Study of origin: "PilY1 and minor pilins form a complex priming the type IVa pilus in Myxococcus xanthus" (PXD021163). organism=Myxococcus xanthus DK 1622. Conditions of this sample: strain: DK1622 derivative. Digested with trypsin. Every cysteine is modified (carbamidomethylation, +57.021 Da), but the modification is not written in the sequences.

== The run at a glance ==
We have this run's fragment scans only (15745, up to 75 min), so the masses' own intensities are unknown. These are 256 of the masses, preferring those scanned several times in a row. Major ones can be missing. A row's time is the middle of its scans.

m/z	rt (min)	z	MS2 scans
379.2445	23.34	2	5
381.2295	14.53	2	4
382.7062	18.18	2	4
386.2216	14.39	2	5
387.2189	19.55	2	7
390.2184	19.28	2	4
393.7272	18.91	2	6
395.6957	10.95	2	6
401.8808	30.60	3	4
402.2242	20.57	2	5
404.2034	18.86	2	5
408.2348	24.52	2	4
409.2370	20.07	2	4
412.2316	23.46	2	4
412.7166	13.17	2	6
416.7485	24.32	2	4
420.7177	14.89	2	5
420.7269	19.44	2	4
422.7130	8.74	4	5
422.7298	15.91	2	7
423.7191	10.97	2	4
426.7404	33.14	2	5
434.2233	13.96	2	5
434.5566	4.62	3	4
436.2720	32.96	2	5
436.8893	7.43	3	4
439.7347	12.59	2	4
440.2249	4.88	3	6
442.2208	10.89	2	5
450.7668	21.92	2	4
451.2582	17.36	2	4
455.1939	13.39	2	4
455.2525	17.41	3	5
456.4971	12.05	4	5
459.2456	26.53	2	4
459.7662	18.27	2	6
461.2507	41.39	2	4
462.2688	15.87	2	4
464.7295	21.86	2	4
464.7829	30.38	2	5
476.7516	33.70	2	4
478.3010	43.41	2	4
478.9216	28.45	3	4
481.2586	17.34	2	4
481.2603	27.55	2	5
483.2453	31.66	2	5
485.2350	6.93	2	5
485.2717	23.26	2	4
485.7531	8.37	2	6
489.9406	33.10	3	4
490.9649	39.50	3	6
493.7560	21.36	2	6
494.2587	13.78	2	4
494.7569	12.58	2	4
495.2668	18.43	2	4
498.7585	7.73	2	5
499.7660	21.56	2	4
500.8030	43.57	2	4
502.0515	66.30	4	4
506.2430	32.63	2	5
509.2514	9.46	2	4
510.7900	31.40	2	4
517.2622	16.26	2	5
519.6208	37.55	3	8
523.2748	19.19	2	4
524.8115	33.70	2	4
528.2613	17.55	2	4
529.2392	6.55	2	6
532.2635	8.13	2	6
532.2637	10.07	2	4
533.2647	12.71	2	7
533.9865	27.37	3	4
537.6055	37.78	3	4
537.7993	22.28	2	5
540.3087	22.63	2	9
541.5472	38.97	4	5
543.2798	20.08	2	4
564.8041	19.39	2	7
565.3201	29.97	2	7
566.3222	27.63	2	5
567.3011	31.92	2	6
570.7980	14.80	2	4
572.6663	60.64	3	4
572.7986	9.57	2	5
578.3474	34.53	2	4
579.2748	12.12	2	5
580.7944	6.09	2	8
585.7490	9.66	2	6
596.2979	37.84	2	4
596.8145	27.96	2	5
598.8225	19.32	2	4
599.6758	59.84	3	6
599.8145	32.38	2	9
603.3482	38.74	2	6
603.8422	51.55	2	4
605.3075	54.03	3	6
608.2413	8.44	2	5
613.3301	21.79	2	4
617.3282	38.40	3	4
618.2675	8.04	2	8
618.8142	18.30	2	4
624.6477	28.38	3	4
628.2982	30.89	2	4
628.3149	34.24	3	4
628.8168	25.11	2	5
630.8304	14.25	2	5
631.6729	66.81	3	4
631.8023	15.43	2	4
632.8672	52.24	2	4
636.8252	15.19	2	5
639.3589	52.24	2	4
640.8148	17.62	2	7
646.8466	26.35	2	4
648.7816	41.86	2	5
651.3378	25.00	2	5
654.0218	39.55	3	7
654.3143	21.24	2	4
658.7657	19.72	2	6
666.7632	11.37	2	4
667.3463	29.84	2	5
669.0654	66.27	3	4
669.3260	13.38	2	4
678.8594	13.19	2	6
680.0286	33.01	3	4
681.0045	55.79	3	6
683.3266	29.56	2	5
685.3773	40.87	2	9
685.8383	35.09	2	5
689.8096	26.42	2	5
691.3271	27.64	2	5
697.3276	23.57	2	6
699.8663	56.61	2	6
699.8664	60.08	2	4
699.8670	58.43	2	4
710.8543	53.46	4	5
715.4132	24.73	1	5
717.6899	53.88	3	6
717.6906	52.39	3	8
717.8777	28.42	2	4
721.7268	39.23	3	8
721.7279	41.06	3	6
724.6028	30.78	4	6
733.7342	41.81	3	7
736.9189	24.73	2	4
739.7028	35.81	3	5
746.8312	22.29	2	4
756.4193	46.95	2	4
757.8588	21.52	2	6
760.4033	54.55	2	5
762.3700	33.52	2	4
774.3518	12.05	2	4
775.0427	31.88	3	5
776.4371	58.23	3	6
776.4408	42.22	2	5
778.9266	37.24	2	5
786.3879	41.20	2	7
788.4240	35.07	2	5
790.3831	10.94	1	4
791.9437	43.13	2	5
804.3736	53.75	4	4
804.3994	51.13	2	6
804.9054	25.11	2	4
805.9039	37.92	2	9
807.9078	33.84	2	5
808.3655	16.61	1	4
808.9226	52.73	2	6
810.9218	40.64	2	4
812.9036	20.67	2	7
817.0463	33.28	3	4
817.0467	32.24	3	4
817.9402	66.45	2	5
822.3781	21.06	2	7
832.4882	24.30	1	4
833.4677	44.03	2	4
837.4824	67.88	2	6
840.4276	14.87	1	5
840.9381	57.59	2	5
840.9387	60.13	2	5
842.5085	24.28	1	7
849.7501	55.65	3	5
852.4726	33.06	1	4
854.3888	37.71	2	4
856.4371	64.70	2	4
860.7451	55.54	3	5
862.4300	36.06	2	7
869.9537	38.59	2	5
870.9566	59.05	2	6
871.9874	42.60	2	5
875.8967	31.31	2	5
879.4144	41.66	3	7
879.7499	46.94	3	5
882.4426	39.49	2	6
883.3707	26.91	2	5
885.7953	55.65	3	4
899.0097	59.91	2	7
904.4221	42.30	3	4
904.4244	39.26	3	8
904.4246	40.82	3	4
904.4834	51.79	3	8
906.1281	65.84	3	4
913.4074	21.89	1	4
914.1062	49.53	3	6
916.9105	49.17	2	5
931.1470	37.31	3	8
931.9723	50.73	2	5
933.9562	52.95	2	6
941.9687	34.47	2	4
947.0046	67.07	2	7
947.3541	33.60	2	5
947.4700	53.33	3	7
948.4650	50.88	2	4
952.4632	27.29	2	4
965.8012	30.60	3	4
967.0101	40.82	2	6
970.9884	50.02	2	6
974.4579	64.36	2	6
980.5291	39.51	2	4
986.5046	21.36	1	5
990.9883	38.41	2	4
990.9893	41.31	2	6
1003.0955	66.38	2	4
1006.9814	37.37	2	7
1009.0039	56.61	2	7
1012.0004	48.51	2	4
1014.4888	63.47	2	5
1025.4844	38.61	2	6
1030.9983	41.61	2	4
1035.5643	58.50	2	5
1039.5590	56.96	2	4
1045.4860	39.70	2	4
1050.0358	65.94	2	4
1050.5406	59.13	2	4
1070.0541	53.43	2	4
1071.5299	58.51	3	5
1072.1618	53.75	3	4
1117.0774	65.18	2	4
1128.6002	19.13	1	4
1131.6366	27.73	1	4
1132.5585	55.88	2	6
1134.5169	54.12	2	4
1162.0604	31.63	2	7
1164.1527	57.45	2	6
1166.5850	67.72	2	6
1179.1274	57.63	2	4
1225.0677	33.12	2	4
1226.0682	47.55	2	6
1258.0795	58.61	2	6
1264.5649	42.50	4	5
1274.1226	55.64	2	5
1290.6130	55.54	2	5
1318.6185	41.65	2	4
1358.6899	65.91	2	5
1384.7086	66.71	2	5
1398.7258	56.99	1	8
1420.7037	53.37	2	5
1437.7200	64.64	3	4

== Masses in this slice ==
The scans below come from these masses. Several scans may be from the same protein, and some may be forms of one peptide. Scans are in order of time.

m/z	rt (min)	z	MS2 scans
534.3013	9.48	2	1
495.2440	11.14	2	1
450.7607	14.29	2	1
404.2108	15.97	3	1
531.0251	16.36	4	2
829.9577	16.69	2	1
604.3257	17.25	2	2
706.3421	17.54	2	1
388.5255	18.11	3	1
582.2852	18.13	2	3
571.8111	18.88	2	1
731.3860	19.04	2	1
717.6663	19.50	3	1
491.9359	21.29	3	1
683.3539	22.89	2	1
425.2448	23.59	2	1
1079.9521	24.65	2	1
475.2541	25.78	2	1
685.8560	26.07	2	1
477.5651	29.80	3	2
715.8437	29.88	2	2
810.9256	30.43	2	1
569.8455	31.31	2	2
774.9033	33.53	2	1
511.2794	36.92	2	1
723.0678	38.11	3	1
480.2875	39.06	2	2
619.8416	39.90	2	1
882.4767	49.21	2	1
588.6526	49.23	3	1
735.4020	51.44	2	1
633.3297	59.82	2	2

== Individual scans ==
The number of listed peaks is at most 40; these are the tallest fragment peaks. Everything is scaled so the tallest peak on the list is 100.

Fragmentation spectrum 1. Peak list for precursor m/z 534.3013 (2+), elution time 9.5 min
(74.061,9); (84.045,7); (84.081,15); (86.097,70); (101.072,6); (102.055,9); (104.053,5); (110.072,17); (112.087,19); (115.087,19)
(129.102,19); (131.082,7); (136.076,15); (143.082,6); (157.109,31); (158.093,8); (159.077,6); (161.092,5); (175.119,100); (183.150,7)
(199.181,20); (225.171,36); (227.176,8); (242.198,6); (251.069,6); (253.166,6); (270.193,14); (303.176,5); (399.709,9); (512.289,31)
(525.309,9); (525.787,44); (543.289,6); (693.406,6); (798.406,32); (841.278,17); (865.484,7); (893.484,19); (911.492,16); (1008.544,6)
Peak labels: {"imm(T)": 74.061, "imm(E-18)": 84.045, "imm(L/I)": 86.097, "imm(E)": 102.055, "imm(R-17)": 112.087, "internal-AA-28": 115.087, "internal-GT-28": 131.082, "internal-AA": 143.082, "y1-18": 157.109, "y1-17": 158.093, "internal-GT": 159.077, "y1": 175.119, "a2": 242.198, "b2-17": 253.166, "b2": 270.193, "b6-17(2+)": 303.176, "y8(2+)": 399.709, "b5": 525.309, "precursor-17(2+)": 525.787, "y5": 543.289, "b7": 693.406, "y8": 798.406, "a9": 865.484, "b9": 893.484, "y9": 911.492}
Best hit: RLPGTPAAER (prob. 99%)
Source protein: Competence lipoprotein ComL (MXAN_1998, Q1DAU0)

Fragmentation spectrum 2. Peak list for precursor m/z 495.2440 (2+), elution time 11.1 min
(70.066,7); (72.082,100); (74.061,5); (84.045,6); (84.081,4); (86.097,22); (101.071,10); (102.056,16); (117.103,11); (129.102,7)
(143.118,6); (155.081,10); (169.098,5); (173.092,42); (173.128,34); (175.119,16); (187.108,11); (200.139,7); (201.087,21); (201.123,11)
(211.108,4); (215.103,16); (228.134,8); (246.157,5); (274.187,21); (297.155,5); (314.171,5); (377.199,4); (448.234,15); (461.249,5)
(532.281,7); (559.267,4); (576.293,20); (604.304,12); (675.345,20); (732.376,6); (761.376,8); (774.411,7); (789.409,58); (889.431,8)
Peak labels: {"imm(V)": 72.082, "imm(E-18)": 84.045, "imm(Q)": 101.071, "imm(E)": 102.056, "a2": 173.092, "y1": 175.119, "internal-VQ-28": 200.139, "b2": 201.087, "internal-VQ": 228.134, "y2": 246.157, "y3": 377.199, "y4": 448.234, "y5-17": 559.267, "y5": 576.293, "y7": 732.376, "y8": 789.409}
Best hit: AEGGVQAMAR (prob. 99%)
Source protein: Uncharacterized protein (MXAN_0263, Q1DFM9)
Probably co-isolated: VDVASQDVR [z=2] - b2 215.103, y2 274.187, b3 314.171, y5 604.304, y6 675.345, y7 774.411

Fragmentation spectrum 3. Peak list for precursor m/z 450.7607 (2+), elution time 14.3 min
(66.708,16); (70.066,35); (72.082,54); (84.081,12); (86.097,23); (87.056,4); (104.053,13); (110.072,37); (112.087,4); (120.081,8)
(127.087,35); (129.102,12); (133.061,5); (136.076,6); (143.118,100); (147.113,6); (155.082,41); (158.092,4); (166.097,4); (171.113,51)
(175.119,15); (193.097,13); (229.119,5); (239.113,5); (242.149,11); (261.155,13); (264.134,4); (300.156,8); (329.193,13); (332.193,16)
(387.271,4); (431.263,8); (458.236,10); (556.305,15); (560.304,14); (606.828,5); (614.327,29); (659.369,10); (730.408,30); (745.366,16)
Peak labels: {"imm(V)": 72.082, "imm(K-17)": 84.081, "y1-18": 129.102, "a2": 143.118, "y1": 147.113, "b2": 171.113, "internal-VE": 229.119, "b3": 242.149, "y3": 261.155, "internal-AVE": 300.156, "y4": 332.193, "y5": 431.263, "y6": 560.304, "y7": 659.369, "y8": 730.408}
Best hit: AVAVEVAGGK (prob. 99%)
Source protein: Lon protease 2 (lon2, P36774)

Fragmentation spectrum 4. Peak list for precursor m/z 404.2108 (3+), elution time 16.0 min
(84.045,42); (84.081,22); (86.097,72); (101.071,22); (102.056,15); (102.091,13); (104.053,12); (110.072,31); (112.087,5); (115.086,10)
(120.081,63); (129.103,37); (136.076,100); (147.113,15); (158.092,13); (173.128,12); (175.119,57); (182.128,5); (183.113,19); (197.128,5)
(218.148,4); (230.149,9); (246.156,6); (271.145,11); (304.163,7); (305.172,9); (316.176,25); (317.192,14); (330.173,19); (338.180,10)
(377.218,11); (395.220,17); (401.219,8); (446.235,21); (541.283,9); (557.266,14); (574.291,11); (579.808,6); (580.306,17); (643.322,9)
Peak labels: {"imm(E-18)": 84.045, "imm(K-17)": 84.081, "imm(Q)": 101.071, "imm(E)": 102.056, "imm(R-17)": 112.087, "imm(F)": 120.081, "imm(Y)": 136.076, "y1-17": 158.092, "y1": 175.119, "b2": 230.149, "y2": 246.156, "y3": 317.192, "b3": 377.218, "y4": 446.235, "y5-17": 557.266, "y5": 574.291}
Best hit: TKFPYQEAAR (prob. 99%)
Source protein: Competence lipoprotein ComL (MXAN_1998, Q1DAU0)

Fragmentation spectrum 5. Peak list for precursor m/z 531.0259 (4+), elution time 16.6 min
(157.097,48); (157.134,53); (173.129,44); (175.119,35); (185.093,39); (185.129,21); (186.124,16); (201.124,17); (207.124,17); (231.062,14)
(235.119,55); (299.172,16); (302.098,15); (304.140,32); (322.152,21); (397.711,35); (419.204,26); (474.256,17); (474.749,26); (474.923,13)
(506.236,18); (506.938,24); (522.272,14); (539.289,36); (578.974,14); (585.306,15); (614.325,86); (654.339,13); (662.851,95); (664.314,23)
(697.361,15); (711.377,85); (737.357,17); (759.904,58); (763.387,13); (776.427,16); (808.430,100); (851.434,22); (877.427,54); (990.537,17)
Peak labels: {"a2": 157.097, "y1": 175.119, "b2": 185.093, "internal-PH-28": 207.124, "internal-PH": 235.119, "internal-SPH-18": 304.140, "internal-SPH": 322.152, "internal-PSPH": 419.204, "b5": 506.236, "y13(3+)": 506.938, "y14(3+)": 539.289, "y10(2+)": 614.325, "y11-17(2+)": 654.339, "y11(2+)": 662.851, "y12(2+)": 711.377, "y13(2+)": 759.904, "y14(2+)": 808.430}
Best hit: SPSPHPPPPPHRPVAMTYR (prob. 90%)
Source protein: Lipoprotein (MXAN_6421, Q1CYH8)

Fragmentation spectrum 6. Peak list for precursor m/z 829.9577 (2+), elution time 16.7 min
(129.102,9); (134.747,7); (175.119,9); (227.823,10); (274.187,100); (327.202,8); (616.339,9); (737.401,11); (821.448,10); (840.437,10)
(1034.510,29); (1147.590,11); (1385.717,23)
Peak labels: {"y1": 175.119, "y2": 274.187, "internal-VNL": 327.202, "y6": 616.339, "y14(2+)": 737.401, "precursor-17(2+)": 821.448, "y8": 840.437, "y10": 1034.510, "y11": 1147.590, "b14": 1385.717}
Best hit: GKVNLIGHSHGGLDVR (prob. 90%)
Source protein: Lactonizing lipase (MXAN_5522, Q1D108)

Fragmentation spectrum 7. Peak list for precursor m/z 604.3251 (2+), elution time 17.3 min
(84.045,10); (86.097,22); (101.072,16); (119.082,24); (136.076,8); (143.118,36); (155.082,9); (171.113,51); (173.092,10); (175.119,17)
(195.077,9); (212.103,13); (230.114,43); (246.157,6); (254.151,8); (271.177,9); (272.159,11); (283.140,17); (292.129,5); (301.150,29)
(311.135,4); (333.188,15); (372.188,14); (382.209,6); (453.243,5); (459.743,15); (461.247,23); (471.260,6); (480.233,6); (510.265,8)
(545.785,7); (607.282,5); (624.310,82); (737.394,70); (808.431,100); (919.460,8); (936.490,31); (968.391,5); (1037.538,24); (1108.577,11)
Peak labels: {"imm(Q-17)": 84.045, "imm(L/I)": 86.097, "imm(Q)": 101.072, "imm(Y)": 136.076, "a2": 143.118, "internal-AT-18": 155.082, "b2": 171.113, "internal-AT": 173.092, "y1": 175.119, "internal-TQ-18": 212.103, "internal-TQ": 230.114, "y2": 246.157, "b3-18": 254.151, "b3": 272.159, "internal-ATQ-18": 283.140, "internal-YQ": 292.129, "internal-ATQ": 301.150, "y3": 333.188, "internal-ATQA": 372.188, "b4-18": 382.209, "b5-18": 453.243, "y8-18(2+)": 459.743, "y4": 461.247, "b5": 471.260, "y9-18(2+)": 510.265, "y10-18(2+)": 545.785, "y5-17": 607.282, "y5": 624.310, "y6": 737.394, "y7": 808.431, "y8-17": 919.460, "y8": 936.490, "y9": 1037.538, "y10": 1108.577}
Best hit: VATQAIYQSAR (prob. 90%)
Source protein: TonB-dependent receptor (MXAN_0518, Q1DEY6)

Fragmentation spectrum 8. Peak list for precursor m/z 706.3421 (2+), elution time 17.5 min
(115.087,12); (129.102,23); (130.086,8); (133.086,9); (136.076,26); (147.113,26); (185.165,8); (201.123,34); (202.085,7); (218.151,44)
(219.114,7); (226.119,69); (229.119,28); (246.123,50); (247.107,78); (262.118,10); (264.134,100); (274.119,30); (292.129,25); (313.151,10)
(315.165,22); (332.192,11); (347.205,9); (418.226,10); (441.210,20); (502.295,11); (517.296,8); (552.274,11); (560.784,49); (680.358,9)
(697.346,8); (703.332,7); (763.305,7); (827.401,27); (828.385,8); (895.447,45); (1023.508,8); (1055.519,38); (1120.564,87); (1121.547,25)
Peak labels: {"y1-18": 129.102, "y1-17": 130.086, "imm(Y)": 136.076, "y1": 147.113, "y2-17": 201.123, "y2": 218.151, "internal-PQ": 226.119, "a2": 264.134, "b2-18": 274.119, "b2": 292.129, "internal-PQS": 313.151, "y4": 418.226, "internal-PQSQ": 441.210, "y5": 517.296, "y10-17(2+)": 552.274, "y10(2+)": 560.784, "y6": 680.358, "precursor-18(2+)": 697.346, "y8": 895.447, "y9": 1023.508, "y10": 1120.564}
Best hit: QYPQSQYVAEAK (prob. 90%)
Source protein: Competence lipoprotein ComL (MXAN_1998, Q1DAU0)

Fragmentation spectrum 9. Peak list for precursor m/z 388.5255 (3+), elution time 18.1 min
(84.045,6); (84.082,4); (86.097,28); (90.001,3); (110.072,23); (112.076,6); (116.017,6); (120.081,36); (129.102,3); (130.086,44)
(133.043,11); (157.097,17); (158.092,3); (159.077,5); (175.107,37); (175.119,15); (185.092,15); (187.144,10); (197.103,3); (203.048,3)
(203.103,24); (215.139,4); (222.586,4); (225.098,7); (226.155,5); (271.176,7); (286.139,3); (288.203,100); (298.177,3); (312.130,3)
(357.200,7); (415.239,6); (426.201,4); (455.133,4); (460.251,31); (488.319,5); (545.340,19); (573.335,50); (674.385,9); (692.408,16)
Peak labels: {"imm(L/I)": 86.097, "imm(H)": 110.072, "imm(F)": 120.081, "a1": 133.043, "y1-17": 158.092, "internal-GT": 159.077, "y1": 175.119, "internal-SH-28": 197.103, "internal-SH": 225.098, "y2-17": 271.176, "y2": 288.203, "internal-SSH": 312.130, "y7(2+)": 415.239, "y4": 488.319, "y5": 545.340, "y6": 692.408}
Best hit: CSSHFGTVLR (prob. 99%)
Source protein: Lactonizing lipase (MXAN_5522, Q1D108)

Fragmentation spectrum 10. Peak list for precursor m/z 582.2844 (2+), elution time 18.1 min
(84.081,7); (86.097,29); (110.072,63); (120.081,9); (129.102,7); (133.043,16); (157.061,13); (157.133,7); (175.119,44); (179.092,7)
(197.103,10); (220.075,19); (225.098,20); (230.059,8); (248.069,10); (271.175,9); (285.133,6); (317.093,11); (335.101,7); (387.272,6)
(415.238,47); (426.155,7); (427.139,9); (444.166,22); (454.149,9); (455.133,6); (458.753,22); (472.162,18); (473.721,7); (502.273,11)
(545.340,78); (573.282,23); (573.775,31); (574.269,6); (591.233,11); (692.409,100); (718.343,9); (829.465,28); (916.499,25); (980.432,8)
The same neutral mass as scan 9, in a different charge state and at about the same time. Shared peaks include scan 9's y1, y5, y6 and y7(2+).
Peak labels: {"imm(L/I)": 86.097, "imm(H)": 110.072, "imm(F)": 120.081, "a1": 133.043, "y1": 175.119, "internal-SH-28": 197.103, "a2": 220.075, "internal-SH": 225.098, "b2-18": 230.059, "b2": 248.069, "y2-17": 271.175, "internal-HF": 285.133, "b3-18": 317.093, "b3": 335.101, "y3": 387.272, "y7(2+)": 415.238, "a4": 444.166, "b4-18": 454.149, "y8(2+)": 458.753, "b4": 472.162, "y9(2+)": 502.273, "y5": 545.340, "precursor-18(2+)": 573.282, "precursor-17(2+)": 573.775, "y6": 692.409, "y7": 829.465, "y8": 916.499}
Best hit: CSSHFGTVLR (prob. 99%)
Source protein: Lactonizing lipase (MXAN_5522, Q1D108)

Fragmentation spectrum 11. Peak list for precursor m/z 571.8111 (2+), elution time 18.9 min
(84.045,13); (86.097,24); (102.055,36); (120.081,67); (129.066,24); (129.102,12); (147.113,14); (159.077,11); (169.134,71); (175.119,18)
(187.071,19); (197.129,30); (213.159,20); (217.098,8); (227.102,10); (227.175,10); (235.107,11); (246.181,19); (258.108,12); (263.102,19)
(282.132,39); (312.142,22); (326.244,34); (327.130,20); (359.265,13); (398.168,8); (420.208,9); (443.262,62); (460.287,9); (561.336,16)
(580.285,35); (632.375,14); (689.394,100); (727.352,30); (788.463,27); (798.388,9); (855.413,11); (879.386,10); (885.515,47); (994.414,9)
Peak labels: {"imm(E-18)": 84.045, "imm(E)": 102.055, "b2": 129.066, "y1": 175.119, "b3": 258.108, "y9(2+)": 443.262, "y4": 460.287, "y5": 561.336, "y6": 632.375, "y7": 689.394, "y8": 788.463, "y9": 885.515}
Best hit: AGEPVGATVSVR (prob. 99%)
Source protein: Bacterial Ig-like domain (Group 1)/fibronectin type III domain protein (MXAN_5837, Q1D049)
Probably co-isolated: EGTGAFGYNAR [z=2] - b2 187.071, y5 580.285, y6 727.352, y7 798.388, y8 855.413

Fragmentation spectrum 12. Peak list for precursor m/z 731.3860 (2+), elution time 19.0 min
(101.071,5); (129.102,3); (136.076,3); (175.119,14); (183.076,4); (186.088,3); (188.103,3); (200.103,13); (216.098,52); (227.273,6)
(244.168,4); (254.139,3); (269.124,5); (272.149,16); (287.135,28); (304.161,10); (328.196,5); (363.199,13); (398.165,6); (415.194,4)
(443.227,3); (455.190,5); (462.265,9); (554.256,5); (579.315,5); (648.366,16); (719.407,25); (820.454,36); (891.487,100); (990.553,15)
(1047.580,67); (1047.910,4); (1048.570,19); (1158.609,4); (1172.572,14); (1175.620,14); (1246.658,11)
Peak labels: {"imm(Q)": 101.071, "y1": 175.119, "internal-NA": 186.088, "a2": 188.103, "internal-AQ": 200.103, "b2": 216.098, "b3-18": 269.124, "b3": 287.135, "y3": 363.199, "b4-17": 398.165, "b4": 415.194, "b5-17": 455.190, "y4": 462.265, "b6-17": 554.256, "y12-18(2+)": 579.315, "y6": 648.366, "y7": 719.407, "y8": 820.454, "y9": 891.487, "y10": 990.553, "y11": 1047.580, "y12-17": 1158.609, "y12": 1175.620, "y13": 1246.658}
Best hit: TNAQGVATASVVSTR (prob. 99%)
Source protein: Bacterial Ig-like domain (Group 1)/fibronectin type III domain protein (MXAN_5837, Q1D049)

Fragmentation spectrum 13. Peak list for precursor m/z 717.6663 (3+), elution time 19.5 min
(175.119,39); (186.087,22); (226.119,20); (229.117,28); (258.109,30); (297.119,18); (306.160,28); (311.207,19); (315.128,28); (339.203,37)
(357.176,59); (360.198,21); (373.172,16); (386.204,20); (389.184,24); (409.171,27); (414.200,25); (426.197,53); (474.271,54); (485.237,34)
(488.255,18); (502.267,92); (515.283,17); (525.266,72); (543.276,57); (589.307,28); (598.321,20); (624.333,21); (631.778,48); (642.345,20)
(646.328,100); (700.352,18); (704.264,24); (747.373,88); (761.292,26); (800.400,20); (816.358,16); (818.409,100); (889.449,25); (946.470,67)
Peak labels: {"y1": 175.119, "internal-GQ": 186.087, "internal-PAG": 226.119, "internal-PAGI": 339.203, "y3": 360.198, "b4": 389.184, "a5": 474.271, "y4": 488.255, "b5": 502.267, "y5": 589.307, "y6": 646.328, "y7": 747.373, "y8-18": 800.400, "y17-18(2+)": 816.358, "y8": 818.409, "y9": 889.449, "y10": 946.470}
Best hit: YPAGIPSSSCGQGAATGTQGQR (prob. 99%)
Source protein: Lactonizing lipase (MXAN_5522, Q1D108)

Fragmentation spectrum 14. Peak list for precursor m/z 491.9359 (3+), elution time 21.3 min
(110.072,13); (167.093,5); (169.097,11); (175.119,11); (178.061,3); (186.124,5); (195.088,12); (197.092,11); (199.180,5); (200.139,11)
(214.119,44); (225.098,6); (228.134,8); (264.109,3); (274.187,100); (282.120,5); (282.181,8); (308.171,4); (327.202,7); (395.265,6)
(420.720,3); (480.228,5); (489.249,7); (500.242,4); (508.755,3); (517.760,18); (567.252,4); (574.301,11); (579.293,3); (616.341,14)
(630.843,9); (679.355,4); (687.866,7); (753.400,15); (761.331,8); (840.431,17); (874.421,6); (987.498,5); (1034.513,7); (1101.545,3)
Relative to scan 6, this peptide measures about 185.11 Da lighter. Recurring here: scan 6's y1, y2, y6, y8 and y10.
Peak labels: {"imm(H)": 110.072, "internal-GH-28": 167.093, "y1": 175.119, "a2": 186.124, "internal-GH": 195.088, "b2-17": 197.092, "internal-NL-28": 200.139, "b2": 214.119, "internal-HS": 225.098, "internal-NL": 228.134, "internal-GHS-18": 264.109, "y2": 274.187, "internal-GHS": 282.120, "internal-IGH": 308.171, "b3": 327.202, "y8(2+)": 420.720, "y9(2+)": 489.249, "y10-18(2+)": 508.755, "y10(2+)": 517.760, "y11(2+)": 574.301, "y6": 616.341, "y12(2+)": 630.843, "y13-17(2+)": 679.355, "y13(2+)": 687.866, "y7": 753.400, "y8": 840.431, "y10": 1034.513}
Best hit: VNLIGHSHGGLDVR (prob. 99%)
Source protein: Lactonizing lipase (MXAN_5522, Q1D108)

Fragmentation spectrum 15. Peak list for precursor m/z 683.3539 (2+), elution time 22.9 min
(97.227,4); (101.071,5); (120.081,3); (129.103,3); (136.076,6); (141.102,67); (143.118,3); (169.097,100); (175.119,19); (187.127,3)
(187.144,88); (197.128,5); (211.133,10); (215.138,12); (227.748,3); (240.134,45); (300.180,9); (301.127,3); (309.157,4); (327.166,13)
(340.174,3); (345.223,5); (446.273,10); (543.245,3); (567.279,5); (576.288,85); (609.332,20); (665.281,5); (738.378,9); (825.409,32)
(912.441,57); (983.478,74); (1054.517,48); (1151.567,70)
Peak labels: {"imm(Y)": 136.076, "internal-PA-28": 141.102, "internal-PA": 169.097, "y1": 175.119, "a2": 187.144, "b2-18": 197.128, "b2": 215.138, "internal-PAA": 240.134, "internal-PAAS": 327.166, "y3": 345.223, "y4": 446.273, "y11-18(2+)": 567.279, "y11(2+)": 576.288, "y5": 609.332, "y6": 738.378, "y7": 825.409, "y8": 912.441, "y9": 983.478, "y10": 1054.517, "y11": 1151.567}
Best hit: TIPAASSEYTVAR (prob. 99%)
Source protein: Lon protease 2 (lon2, P36774)

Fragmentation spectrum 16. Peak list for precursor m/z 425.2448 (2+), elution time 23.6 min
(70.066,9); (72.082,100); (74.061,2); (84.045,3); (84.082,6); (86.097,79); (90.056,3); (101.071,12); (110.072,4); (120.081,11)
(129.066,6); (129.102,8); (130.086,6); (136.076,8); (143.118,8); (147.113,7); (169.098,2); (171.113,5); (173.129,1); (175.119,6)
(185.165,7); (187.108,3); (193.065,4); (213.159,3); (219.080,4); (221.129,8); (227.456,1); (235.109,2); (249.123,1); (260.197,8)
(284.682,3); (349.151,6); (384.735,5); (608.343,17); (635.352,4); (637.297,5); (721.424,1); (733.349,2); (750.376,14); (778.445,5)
Peak labels: {"imm(Q-17)": 84.045, "imm(K-17)": 84.082, "imm(L/I)": 86.097, "a2": 101.071, "b2": 129.066, "y1-18": 129.102, "y1-17": 130.086, "imm(Y)": 136.076, "y1": 147.113, "y2": 260.197, "internal-GYQ": 349.151, "y5": 608.343, "y6": 721.424, "y7": 778.445}
Best hit: AGLGYQLK (prob. 99%)
Source protein: Bacterial Ig-like domain (Group 1)/fibronectin type III domain protein (MXAN_5837, Q1D049)

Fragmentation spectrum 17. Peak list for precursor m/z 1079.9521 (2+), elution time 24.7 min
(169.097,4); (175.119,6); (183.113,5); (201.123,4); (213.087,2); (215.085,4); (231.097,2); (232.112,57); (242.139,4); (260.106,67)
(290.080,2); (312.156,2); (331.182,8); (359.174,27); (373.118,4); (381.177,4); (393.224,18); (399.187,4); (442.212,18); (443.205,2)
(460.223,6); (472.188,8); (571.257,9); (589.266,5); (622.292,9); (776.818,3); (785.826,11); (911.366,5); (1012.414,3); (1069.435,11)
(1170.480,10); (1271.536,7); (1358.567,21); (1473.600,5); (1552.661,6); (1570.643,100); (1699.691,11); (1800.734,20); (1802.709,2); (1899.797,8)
Peak labels: {"y1": 175.119, "internal-VT-18": 183.113, "internal-VT": 201.123, "internal-PD": 213.087, "internal-TE": 231.097, "a2": 232.112, "b2": 260.106, "internal-CE": 290.080, "a3": 331.182, "b3": 359.174, "y3": 393.224, "b4-18": 442.212, "b4": 460.223, "b5-18": 571.257, "b5": 589.266, "y6": 622.292, "y15-18(2+)": 776.818, "y15(2+)": 785.826, "y8": 911.366, "y9": 1012.414, "y10": 1069.435, "y11": 1170.480, "y12": 1271.536, "y13": 1358.567, "y14": 1473.600, "y15": 1570.643, "y16": 1699.691, "y17": 1800.734, "y18": 1899.797}
Best hit: CVVTEPDSTTGTCEGGDFAR (prob. 90%)

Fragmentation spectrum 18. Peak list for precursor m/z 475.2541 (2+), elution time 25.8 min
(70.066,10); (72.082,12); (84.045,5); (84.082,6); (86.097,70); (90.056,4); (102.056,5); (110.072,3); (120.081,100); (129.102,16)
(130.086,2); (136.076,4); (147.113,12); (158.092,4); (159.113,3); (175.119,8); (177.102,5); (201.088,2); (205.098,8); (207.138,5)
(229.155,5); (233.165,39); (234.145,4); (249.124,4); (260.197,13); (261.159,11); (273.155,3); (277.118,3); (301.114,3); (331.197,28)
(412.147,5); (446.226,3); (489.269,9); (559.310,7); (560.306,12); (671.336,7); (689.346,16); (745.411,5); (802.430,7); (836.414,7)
Peak labels: {"imm(P)": 70.066, "imm(V)": 72.082, "imm(K-17)": 84.082, "imm(L/I)": 86.097, "imm(F)": 120.081, "y1-18": 129.102, "y1-17": 130.086, "y1": 147.113, "a2": 177.102, "b2": 205.098, "y2": 234.145, "y3": 331.197, "y4": 446.226, "y5": 559.310, "y7": 745.411, "y8": 802.430}
Best hit: FGSVLDPSK (prob. 99%)
Source protein: Polyhydroxyalkanoic acid system protein (MXAN_4137, Q1D4W1)
Probably co-isolated: LFEAGGDLK [z=2] - y2 260.197, b2 261.159, y5 489.269, y6 560.306, y7 689.346, y8 836.414

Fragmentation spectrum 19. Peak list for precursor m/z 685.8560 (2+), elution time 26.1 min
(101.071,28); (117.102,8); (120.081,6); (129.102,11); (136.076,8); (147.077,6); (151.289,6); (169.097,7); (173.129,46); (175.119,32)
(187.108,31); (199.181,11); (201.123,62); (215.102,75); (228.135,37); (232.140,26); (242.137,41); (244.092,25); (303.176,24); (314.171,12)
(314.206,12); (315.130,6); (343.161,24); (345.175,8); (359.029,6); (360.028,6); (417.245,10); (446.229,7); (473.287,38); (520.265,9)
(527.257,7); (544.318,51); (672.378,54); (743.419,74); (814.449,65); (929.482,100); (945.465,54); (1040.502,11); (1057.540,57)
Peak labels: {"imm(Q)": 101.071, "y1": 175.119, "a2": 187.108, "b2": 215.102, "internal-VQ": 228.135, "y2": 232.140, "internal-QD": 244.092, "y3": 303.176, "b3": 314.171, "internal-QDA": 315.130, "internal-DVQ": 343.161, "y5": 473.287, "y11-18(2+)": 520.265, "y6": 544.318, "y7": 672.378, "y8": 743.419, "y9": 814.449, "y10": 929.482, "y11-17": 1040.502, "y11": 1057.540}
Best hit: VDVQDAAQAGLAGR (prob. 99%)
Source protein: Bacterial Ig-like domain (Group 1)/fibronectin type III domain protein (MXAN_5837, Q1D049)

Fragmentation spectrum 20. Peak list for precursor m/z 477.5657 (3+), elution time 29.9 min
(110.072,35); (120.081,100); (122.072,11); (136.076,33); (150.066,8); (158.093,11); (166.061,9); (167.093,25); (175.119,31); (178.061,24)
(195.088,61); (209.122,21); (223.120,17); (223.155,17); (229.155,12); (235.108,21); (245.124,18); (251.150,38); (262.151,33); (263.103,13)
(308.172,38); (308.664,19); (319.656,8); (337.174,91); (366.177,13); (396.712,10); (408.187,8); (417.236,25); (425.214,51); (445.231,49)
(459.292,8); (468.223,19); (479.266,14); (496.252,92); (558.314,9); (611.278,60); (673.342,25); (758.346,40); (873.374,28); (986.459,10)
Peak labels: {"imm(H)": 110.072, "imm(F)": 120.081, "imm(Y)": 136.076, "y1-17": 158.093, "a2": 167.093, "y1": 175.119, "b2": 195.088, "b4(2+)": 223.120, "internal-HL-28": 223.155, "internal-AY": 235.108, "y2-17": 245.124, "internal-HL": 251.150, "y2": 262.151, "internal-DF": 263.103, "b3": 308.172, "b6(2+)": 337.174, "internal-HLD": 366.177, "y3-17": 408.187, "a4": 417.236, "y3": 425.214, "b4": 445.231, "b8(2+)": 468.223, "y4": 496.252, "b5": 558.314, "y5": 611.278, "b6": 673.342, "y6": 758.346, "y7": 873.374, "y8": 986.459}
Best hit: GHLHLDFDAYSR (prob. 99%)
Source protein: Lipoprotein (MXAN_6421, Q1CYH8)

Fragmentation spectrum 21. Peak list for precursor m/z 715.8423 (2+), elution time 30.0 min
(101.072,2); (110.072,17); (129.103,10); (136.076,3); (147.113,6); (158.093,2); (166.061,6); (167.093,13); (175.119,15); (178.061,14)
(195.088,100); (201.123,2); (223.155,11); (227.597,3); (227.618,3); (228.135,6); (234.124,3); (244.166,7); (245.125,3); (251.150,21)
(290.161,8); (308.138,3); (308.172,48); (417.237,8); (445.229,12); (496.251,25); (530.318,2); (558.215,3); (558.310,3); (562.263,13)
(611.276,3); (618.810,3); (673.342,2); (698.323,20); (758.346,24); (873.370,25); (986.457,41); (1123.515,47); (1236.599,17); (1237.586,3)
Same neutral mass as scan 20, in a different charge state and at about the same time. The peaks in common include that scan's b5, b6, y1, y4, y5, y6, y7 and y8.
Peak labels: {"imm(H)": 110.072, "imm(Y)": 136.076, "y1-17": 158.093, "a2": 167.093, "y1": 175.119, "b2": 195.088, "internal-HL-28": 223.155, "y2-17": 245.125, "internal-HL": 251.150, "b3-18": 290.161, "b3": 308.172, "a4": 417.237, "b4": 445.229, "y4": 496.251, "a5": 530.318, "b5": 558.310, "y9(2+)": 562.263, "y5": 611.276, "y10(2+)": 618.810, "b6": 673.342, "y6": 758.346, "y7": 873.370, "y8": 986.457, "y9": 1123.515, "y10": 1236.599}
Best hit: GHLHLDFDAYSR (prob. 99%)
Source protein: Lipoprotein (MXAN_6421, Q1CYH8)

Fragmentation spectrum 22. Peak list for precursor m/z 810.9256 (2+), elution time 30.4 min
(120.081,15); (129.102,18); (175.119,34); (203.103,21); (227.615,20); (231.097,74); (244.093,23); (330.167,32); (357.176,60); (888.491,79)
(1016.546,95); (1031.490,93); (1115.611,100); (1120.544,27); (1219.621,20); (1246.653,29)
Peak labels: {"y1": 175.119, "b3-18": 244.093, "b4-18": 357.176, "y8": 888.491, "y9": 1016.546, "y10": 1115.611, "y11": 1246.653}
Best hit: SSSLMVQTQVQGVTR (prob. 90%)
Source protein: Bacterial Ig-like domain (Group 1)/fibronectin type III domain protein (MXAN_5837, Q1D049)

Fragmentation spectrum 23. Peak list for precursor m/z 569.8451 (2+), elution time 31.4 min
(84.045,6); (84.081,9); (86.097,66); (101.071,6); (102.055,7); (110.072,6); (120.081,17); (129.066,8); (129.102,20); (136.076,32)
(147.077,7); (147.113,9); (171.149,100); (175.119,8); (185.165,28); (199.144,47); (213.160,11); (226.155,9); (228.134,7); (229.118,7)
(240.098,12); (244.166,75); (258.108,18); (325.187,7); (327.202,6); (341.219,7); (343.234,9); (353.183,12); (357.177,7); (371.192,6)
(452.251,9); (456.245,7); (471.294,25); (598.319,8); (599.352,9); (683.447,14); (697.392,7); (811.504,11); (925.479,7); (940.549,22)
Peak labels: {"imm(E-18)": 84.045, "imm(K-17)": 84.081, "imm(L/I)": 86.097, "imm(Q)": 101.071, "imm(E)": 102.055, "internal-GA": 129.066, "y1-18": 129.102, "y1": 147.113, "a2": 171.149, "internal-IV-28": 185.165, "b2": 199.144, "internal-IV": 213.160, "y2-18": 226.155, "internal-VGA": 228.134, "internal-VE": 229.118, "internal-EQ-18": 240.098, "y2": 244.166, "internal-EQ": 258.108, "internal-GAVP": 325.187, "internal-VGAV": 327.202, "internal-QIV": 341.219, "y3": 343.234, "internal-EQI-18": 353.183, "internal-VEQ": 357.177, "internal-EQI": 371.192, "b4": 456.245, "y5": 471.294, "y7": 683.447, "y8": 811.504, "y9": 940.549}
Best hit: VVEQIVGAVPK (prob. 99%)
Source protein: Thioredoxin (trx, Q1D902)

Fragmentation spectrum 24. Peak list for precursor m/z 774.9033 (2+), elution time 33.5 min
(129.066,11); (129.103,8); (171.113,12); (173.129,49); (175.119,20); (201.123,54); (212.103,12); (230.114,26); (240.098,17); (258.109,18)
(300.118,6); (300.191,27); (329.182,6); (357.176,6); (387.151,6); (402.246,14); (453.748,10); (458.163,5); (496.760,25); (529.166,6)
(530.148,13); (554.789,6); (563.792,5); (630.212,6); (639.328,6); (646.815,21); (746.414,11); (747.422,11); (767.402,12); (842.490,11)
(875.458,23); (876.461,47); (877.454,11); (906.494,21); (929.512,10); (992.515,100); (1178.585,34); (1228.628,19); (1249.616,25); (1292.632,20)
Peak labels: {"internal-AG": 129.066, "internal-VA": 171.113, "a2": 173.129, "y1": 175.119, "b2": 201.123, "internal-AGE-18": 240.098, "internal-AGE": 258.109, "b3": 300.191, "internal-VAGE": 357.176, "y9(2+)": 496.760, "y7": 767.402, "y8-18": 877.454, "y9": 992.515, "y11": 1178.585, "y12": 1249.616}
Best hit: SIVAGEPQSFTVSAR (prob. 90%)
Source protein: Bacterial Ig-like domain (Group 1)/fibronectin type III domain protein (MXAN_5837, Q1D049)

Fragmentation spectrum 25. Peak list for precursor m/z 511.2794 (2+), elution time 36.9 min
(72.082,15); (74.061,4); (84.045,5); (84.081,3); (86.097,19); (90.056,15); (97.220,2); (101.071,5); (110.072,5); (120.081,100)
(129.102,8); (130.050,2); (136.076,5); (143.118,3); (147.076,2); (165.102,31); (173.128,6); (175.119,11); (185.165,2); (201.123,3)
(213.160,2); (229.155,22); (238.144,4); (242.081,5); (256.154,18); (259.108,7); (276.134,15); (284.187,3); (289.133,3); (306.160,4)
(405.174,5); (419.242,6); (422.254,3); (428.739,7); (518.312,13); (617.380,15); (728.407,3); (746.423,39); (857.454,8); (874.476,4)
Peak labels: {"imm(V)": 72.082, "imm(E-18)": 84.045, "imm(L/I)": 86.097, "imm(Q)": 101.071, "imm(F)": 120.081, "y1": 175.119, "internal-VL-28": 185.165, "internal-VL": 213.160, "b2-17": 259.108, "b2": 276.134, "y2-17": 289.133, "y2": 306.160, "b3": 405.174, "y3": 419.242, "y7-18(2+)": 428.739, "y4": 518.312, "y5": 617.380, "y6-18": 728.407, "y6": 746.423, "y7-17": 857.454, "y7": 874.476}
Best hit: FQEVVLMR (prob. 99%)
Source protein: Bacterial Ig-like domain (Group 1)/fibronectin type III domain protein (MXAN_5837, Q1D049)

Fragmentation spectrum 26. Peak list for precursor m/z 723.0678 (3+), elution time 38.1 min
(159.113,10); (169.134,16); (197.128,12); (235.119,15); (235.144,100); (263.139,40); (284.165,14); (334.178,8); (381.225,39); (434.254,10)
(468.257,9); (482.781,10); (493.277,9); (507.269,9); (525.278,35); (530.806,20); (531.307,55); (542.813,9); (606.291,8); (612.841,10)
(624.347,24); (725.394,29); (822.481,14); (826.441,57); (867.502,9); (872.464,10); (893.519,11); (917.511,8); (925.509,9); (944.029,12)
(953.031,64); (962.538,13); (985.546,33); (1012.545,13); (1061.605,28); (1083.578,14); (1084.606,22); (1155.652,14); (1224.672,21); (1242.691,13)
Peak labels: {"internal-PH": 235.119, "a2": 235.144, "b2": 263.139, "b3": 334.178, "y3": 381.225, "y4": 468.257, "b9(2+)": 493.277, "y5-18": 507.269, "y5": 525.278, "b10(2+)": 542.813, "b12-18(2+)": 612.841, "y6": 624.347, "y7": 725.394, "y8": 826.441, "b8": 872.464, "y18(2+)": 917.511, "y9": 925.509, "y19-18(2+)": 944.029, "y19(2+)": 953.031, "b9": 985.546, "y10": 1012.545, "y11": 1083.578, "b10": 1084.606, "b11": 1155.652, "b12-18": 1224.672, "b12": 1242.691}
Best hit: YVAAVRPDLVASVTTVGSPHK (prob. 99%)
Source protein: Lactonizing lipase (MXAN_5522, Q1D108)

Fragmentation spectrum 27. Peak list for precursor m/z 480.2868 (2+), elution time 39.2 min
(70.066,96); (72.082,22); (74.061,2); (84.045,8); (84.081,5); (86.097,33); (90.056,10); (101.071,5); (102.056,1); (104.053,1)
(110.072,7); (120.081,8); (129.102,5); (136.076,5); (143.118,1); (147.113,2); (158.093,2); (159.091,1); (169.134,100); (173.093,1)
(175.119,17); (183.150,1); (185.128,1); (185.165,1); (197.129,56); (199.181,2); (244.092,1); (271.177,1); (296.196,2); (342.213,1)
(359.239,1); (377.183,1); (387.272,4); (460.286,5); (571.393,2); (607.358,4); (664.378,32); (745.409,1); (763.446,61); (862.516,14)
Peak labels: {"imm(P)": 70.066, "imm(V)": 72.082, "imm(T)": 74.061, "imm(L/I)": 86.097, "imm(F)": 120.081, "y1-17": 158.093, "a2": 169.134, "internal-TA": 173.093, "y1": 175.119, "internal-AL": 185.128, "b2": 197.129, "y2-17": 271.177, "b3": 296.196, "y3-17": 342.213, "y3": 359.239, "internal-GFTA": 377.183, "y4": 460.286, "y5": 607.358, "y6": 664.378, "y7": 763.446, "y8": 862.516}
Best hit: PVVGFTALR (prob. 99%)
Source protein: Bacterial Ig-like domain (Group 1)/fibronectin type III domain protein (MXAN_5837, Q1D049)

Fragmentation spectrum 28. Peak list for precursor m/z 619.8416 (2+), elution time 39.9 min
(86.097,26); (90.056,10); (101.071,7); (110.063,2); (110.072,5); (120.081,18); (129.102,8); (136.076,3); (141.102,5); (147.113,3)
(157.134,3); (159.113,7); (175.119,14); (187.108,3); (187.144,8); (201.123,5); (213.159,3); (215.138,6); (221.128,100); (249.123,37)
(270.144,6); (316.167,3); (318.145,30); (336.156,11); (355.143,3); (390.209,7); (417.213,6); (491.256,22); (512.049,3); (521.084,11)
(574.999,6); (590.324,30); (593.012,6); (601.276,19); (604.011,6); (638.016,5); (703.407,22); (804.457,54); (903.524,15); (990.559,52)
Peak labels: {"imm(L/I)": 86.097, "imm(F)": 120.081, "internal-SV-28": 159.113, "y1": 175.119, "internal-SV": 187.108, "internal-TL-28": 187.144, "internal-VT": 201.123, "internal-LV": 213.159, "internal-TL": 215.138, "a2": 221.128, "b2": 249.123, "b3-18": 318.145, "b3": 336.156, "y4": 390.209, "b4-18": 417.213, "y5": 491.256, "y6": 590.324, "y7": 703.407, "y8": 804.457, "y9": 903.524, "y10": 990.559}
Best hit: TFSVTLVTSGAR (prob. 99%)
Source protein: Bacterial Ig-like domain (Group 1)/fibronectin type III domain protein (MXAN_5837, Q1D049)

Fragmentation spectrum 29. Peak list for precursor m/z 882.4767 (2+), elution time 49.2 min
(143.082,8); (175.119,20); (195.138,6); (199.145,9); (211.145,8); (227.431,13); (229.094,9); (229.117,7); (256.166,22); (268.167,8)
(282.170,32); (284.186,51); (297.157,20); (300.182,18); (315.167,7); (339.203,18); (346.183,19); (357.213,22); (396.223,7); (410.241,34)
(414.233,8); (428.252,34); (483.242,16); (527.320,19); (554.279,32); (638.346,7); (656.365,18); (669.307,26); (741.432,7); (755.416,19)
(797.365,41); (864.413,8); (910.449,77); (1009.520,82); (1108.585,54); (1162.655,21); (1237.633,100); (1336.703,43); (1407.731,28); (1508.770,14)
Peak labels: {"b2": 143.082, "y1": 175.119, "internal-VV": 199.145, "internal-VE": 229.117, "b3": 256.166, "b4-18": 339.203, "y3": 346.183, "b4": 357.213, "b5-18": 410.241, "b5": 428.252, "y4": 483.242, "b6": 527.320, "y5": 554.279, "b7-18": 638.346, "b7": 656.365, "y6": 669.307, "y7": 797.365, "y8": 910.449, "y9": 1009.520, "y10": 1108.585, "y11": 1237.633, "y12": 1336.703, "y13": 1407.731, "y14": 1508.770}
Best hit: AALTAVEVVLQDAHGNR (prob. 99%)
Source protein: Bacterial Ig-like domain (Group 1)/fibronectin type III domain protein (MXAN_5837, Q1D049)

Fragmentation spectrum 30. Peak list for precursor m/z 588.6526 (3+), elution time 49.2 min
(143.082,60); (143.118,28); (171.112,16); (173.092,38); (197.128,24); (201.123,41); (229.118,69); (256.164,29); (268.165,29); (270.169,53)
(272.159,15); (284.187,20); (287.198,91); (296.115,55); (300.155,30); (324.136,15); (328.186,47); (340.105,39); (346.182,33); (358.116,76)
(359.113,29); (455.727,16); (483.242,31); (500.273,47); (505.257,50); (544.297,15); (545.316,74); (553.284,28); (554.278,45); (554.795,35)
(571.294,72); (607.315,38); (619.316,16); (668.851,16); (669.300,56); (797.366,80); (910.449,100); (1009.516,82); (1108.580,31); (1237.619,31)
Same neutral mass as scan 29, in a different charge state and at about the same time. The peaks in common include that scan's y4, y5, y6, y7, y8, y9, y10 and y11.
Peak labels: {"b2": 143.082, "internal-AV-28": 143.118, "internal-AV": 171.112, "internal-TA": 173.092, "internal-VE-28": 201.123, "internal-VE": 229.118, "b3": 256.164, "internal-TAV": 272.159, "internal-AVE": 300.155, "internal-VEV": 328.186, "y3": 346.182, "y8(2+)": 455.727, "y4": 483.242, "y9(2+)": 505.257, "y5": 554.278, "y10(2+)": 554.795, "y11(2+)": 619.316, "y12(2+)": 668.851, "y6": 669.300, "y7": 797.366, "y8": 910.449, "y9": 1009.516, "y10": 1108.580, "y11": 1237.619}
Best hit: AALTAVEVVLQDAHGNR (prob. 99%)
Source protein: Bacterial Ig-like domain (Group 1)/fibronectin type III domain protein (MXAN_5837, Q1D049)

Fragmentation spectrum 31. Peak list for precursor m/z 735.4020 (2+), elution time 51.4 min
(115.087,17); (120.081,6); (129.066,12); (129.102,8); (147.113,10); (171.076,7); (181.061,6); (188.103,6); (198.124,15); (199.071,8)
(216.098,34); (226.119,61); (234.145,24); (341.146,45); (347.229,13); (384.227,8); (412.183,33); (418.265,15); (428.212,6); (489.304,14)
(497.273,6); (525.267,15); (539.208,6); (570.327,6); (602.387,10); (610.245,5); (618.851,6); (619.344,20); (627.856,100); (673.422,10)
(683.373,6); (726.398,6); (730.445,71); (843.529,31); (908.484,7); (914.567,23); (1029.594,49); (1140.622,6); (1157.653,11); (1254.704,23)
Peak labels: {"internal-GA": 129.066, "y1-18": 129.102, "y1": 147.113, "a2": 188.103, "internal-PQ-28": 198.124, "b2-17": 199.071, "b2": 216.098, "internal-PQ": 226.119, "y2": 234.145, "internal-PQD": 341.146, "y3": 347.229, "internal-PQDA": 412.183, "y4": 418.265, "internal-QDAI": 428.212, "y5": 489.304, "internal-PQDAI": 525.267, "b5-17": 539.208, "y12-18(2+)": 570.327, "y6": 602.387, "b6-17": 610.245, "y13-18(2+)": 618.851, "y13-17(2+)": 619.344, "y13(2+)": 627.856, "y7": 673.422, "precursor-18(2+)": 726.398, "y8": 730.445, "y9": 843.529, "y10": 914.567, "y11": 1029.594, "y12-17": 1140.622, "y12": 1157.653, "y13": 1254.704}
Best hit: TNPQDAIGALAALSK (prob. 99%)
Source protein: Lactonizing lipase (MXAN_5522, Q1D108)

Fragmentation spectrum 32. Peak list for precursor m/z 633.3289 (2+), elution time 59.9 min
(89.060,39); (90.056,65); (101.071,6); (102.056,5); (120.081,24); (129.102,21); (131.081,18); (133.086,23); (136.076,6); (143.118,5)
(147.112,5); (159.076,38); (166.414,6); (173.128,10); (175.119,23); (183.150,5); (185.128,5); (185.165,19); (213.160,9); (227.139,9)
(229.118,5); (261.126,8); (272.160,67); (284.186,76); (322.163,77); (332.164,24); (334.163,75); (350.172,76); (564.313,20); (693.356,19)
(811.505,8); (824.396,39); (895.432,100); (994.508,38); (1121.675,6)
Peak labels: {"imm(E)": 102.056, "imm(F)": 120.081, "a2": 131.081, "b2": 159.076, "y1": 175.119, "b3": 272.160, "y4": 564.313, "y5": 693.356, "y6": 824.396, "y7": 895.432, "y8": 994.508}
Best hit: SALVAMEEFLR (prob. 99%)
Source protein: Competence lipoprotein ComL (MXAN_1998, Q1DAU0)

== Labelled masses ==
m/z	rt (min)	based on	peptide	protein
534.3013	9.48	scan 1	RLPGTPAAER	Competence lipoprotein ComL (Q1DAU0)
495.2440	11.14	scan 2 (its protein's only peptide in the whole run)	AEGGVQAMAR	Uncharacterized protein (Q1DFM9) (rests on one peptide)
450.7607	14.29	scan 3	AVAVEVAGGK	lon2
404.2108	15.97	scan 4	TKFPYQEAAR	Competence lipoprotein ComL (Q1DAU0)
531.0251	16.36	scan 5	SPSPHPPPPPHRPVAMTYR	Lipoprotein (Q1CYH8)
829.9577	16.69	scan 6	GKVNLIGHSHGGLDVR	Lactonizing lipase (Q1D108)
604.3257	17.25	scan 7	VATQAIYQSAR	TonB-dependent receptor (Q1DEY6)
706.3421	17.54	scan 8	QYPQSQYVAEAK	Competence lipoprotein ComL (Q1DAU0)
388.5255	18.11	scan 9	CSSHFGTVLR	Lactonizing lipase (Q1D108)
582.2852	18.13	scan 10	CSSHFGTVLR	Lactonizing lipase (Q1D108)
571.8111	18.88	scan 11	AGEPVGATVSVR	Bacterial Ig-like domain (Group 1)/fibronectin type III domain protein (Q1D049)
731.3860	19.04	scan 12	TNAQGVATASVVSTR	Bacterial Ig-like domain (Group 1)/fibronectin type III domain protein (Q1D049)
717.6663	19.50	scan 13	YPAGIPSSSCGQGAATGTQGQR	Lactonizing lipase (Q1D108)
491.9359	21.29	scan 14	VNLIGHSHGGLDVR	Lactonizing lipase (Q1D108)
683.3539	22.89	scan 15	TIPAASSEYTVAR	lon2
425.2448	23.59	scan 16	AGLGYQLK	Bacterial Ig-like domain (Group 1)/fibronectin type III domain protein (Q1D049)
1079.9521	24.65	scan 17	CVVTEPDSTTGTCEGGDFAR	-
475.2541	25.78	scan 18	FGSVLDPSK	Polyhydroxyalkanoic acid system protein (Q1D4W1)
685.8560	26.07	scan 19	VDVQDAAQAGLAGR	Bacterial Ig-like domain (Group 1)/fibronectin type III domain protein (Q1D049)
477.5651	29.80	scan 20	GHLHLDFDAYSR	Lipoprotein (Q1CYH8)
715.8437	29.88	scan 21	GHLHLDFDAYSR	Lipoprotein (Q1CYH8)
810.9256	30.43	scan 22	SSSLMVQTQVQGVTR	Bacterial Ig-like domain (Group 1)/fibronectin type III domain protein (Q1D049)
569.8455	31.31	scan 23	VVEQIVGAVPK	trx
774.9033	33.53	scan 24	SIVAGEPQSFTVSAR	Bacterial Ig-like domain (Group 1)/fibronectin type III domain protein (Q1D049)
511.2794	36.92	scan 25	FQEVVLMR	Bacterial Ig-like domain (Group 1)/fibronectin type III domain protein (Q1D049)
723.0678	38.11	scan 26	YVAAVRPDLVASVTTVGSPHK	Lactonizing lipase (Q1D108)
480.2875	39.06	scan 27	PVVGFTALR	Bacterial Ig-like domain (Group 1)/fibronectin type III domain protein (Q1D049)
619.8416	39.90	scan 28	TFSVTLVTSGAR	Bacterial Ig-like domain (Group 1)/fibronectin type III domain protein (Q1D049)
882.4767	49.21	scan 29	AALTAVEVVLQDAHGNR	Bacterial Ig-like domain (Group 1)/fibronectin type III domain protein (Q1D049)
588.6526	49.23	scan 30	AALTAVEVVLQDAHGNR	Bacterial Ig-like domain (Group 1)/fibronectin type III domain protein (Q1D049)
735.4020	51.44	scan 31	TNPQDAIGALAALSK	Lactonizing lipase (Q1D108)
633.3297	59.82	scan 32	SALVAMEEFLR	Competence lipoprotein ComL (Q1DAU0)

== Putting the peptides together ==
- Scans 1, 4, 8 and 32: 4 peptides of Competence lipoprotein ComL (MXAN_1998, Q1DAU0). These scans cover residues 66-75, 146-168 and 245-254 of its 261 residues.
- Scans 3 and 15: 2 peptides of Lon protease 2 (lon2, P36774). These scans cover residues 303-315 and 578-587 of its 827 residues.
- Scans 5, 20 and 21: 2 peptides of Lipoprotein (MXAN_6421, Q1CYH8). These scans cover residues 25-43 and 86-97 of its 134 residues.
- Scans 6, 9, 10, 13, 14, 26 and 31: 6 peptides of Lactonizing lipase (MXAN_5522, Q1D108). These scans cover residues 110-146, 186-200, 210-231 and 270-279 of its 319 residues.
- Scans 11, 12, 16, 19, 22, 24, 25, 27, 28, 29 and 30: 10 peptides of Bacterial Ig-like domain (Group 1)/fibronectin type III domain protein (MXAN_5837, Q1D049). These scans cover residues 102-116, 139-147, 216-231, 331-344, 370-386, 554-568, 833-844, 883-894 and 982-996 of its 1854 residues.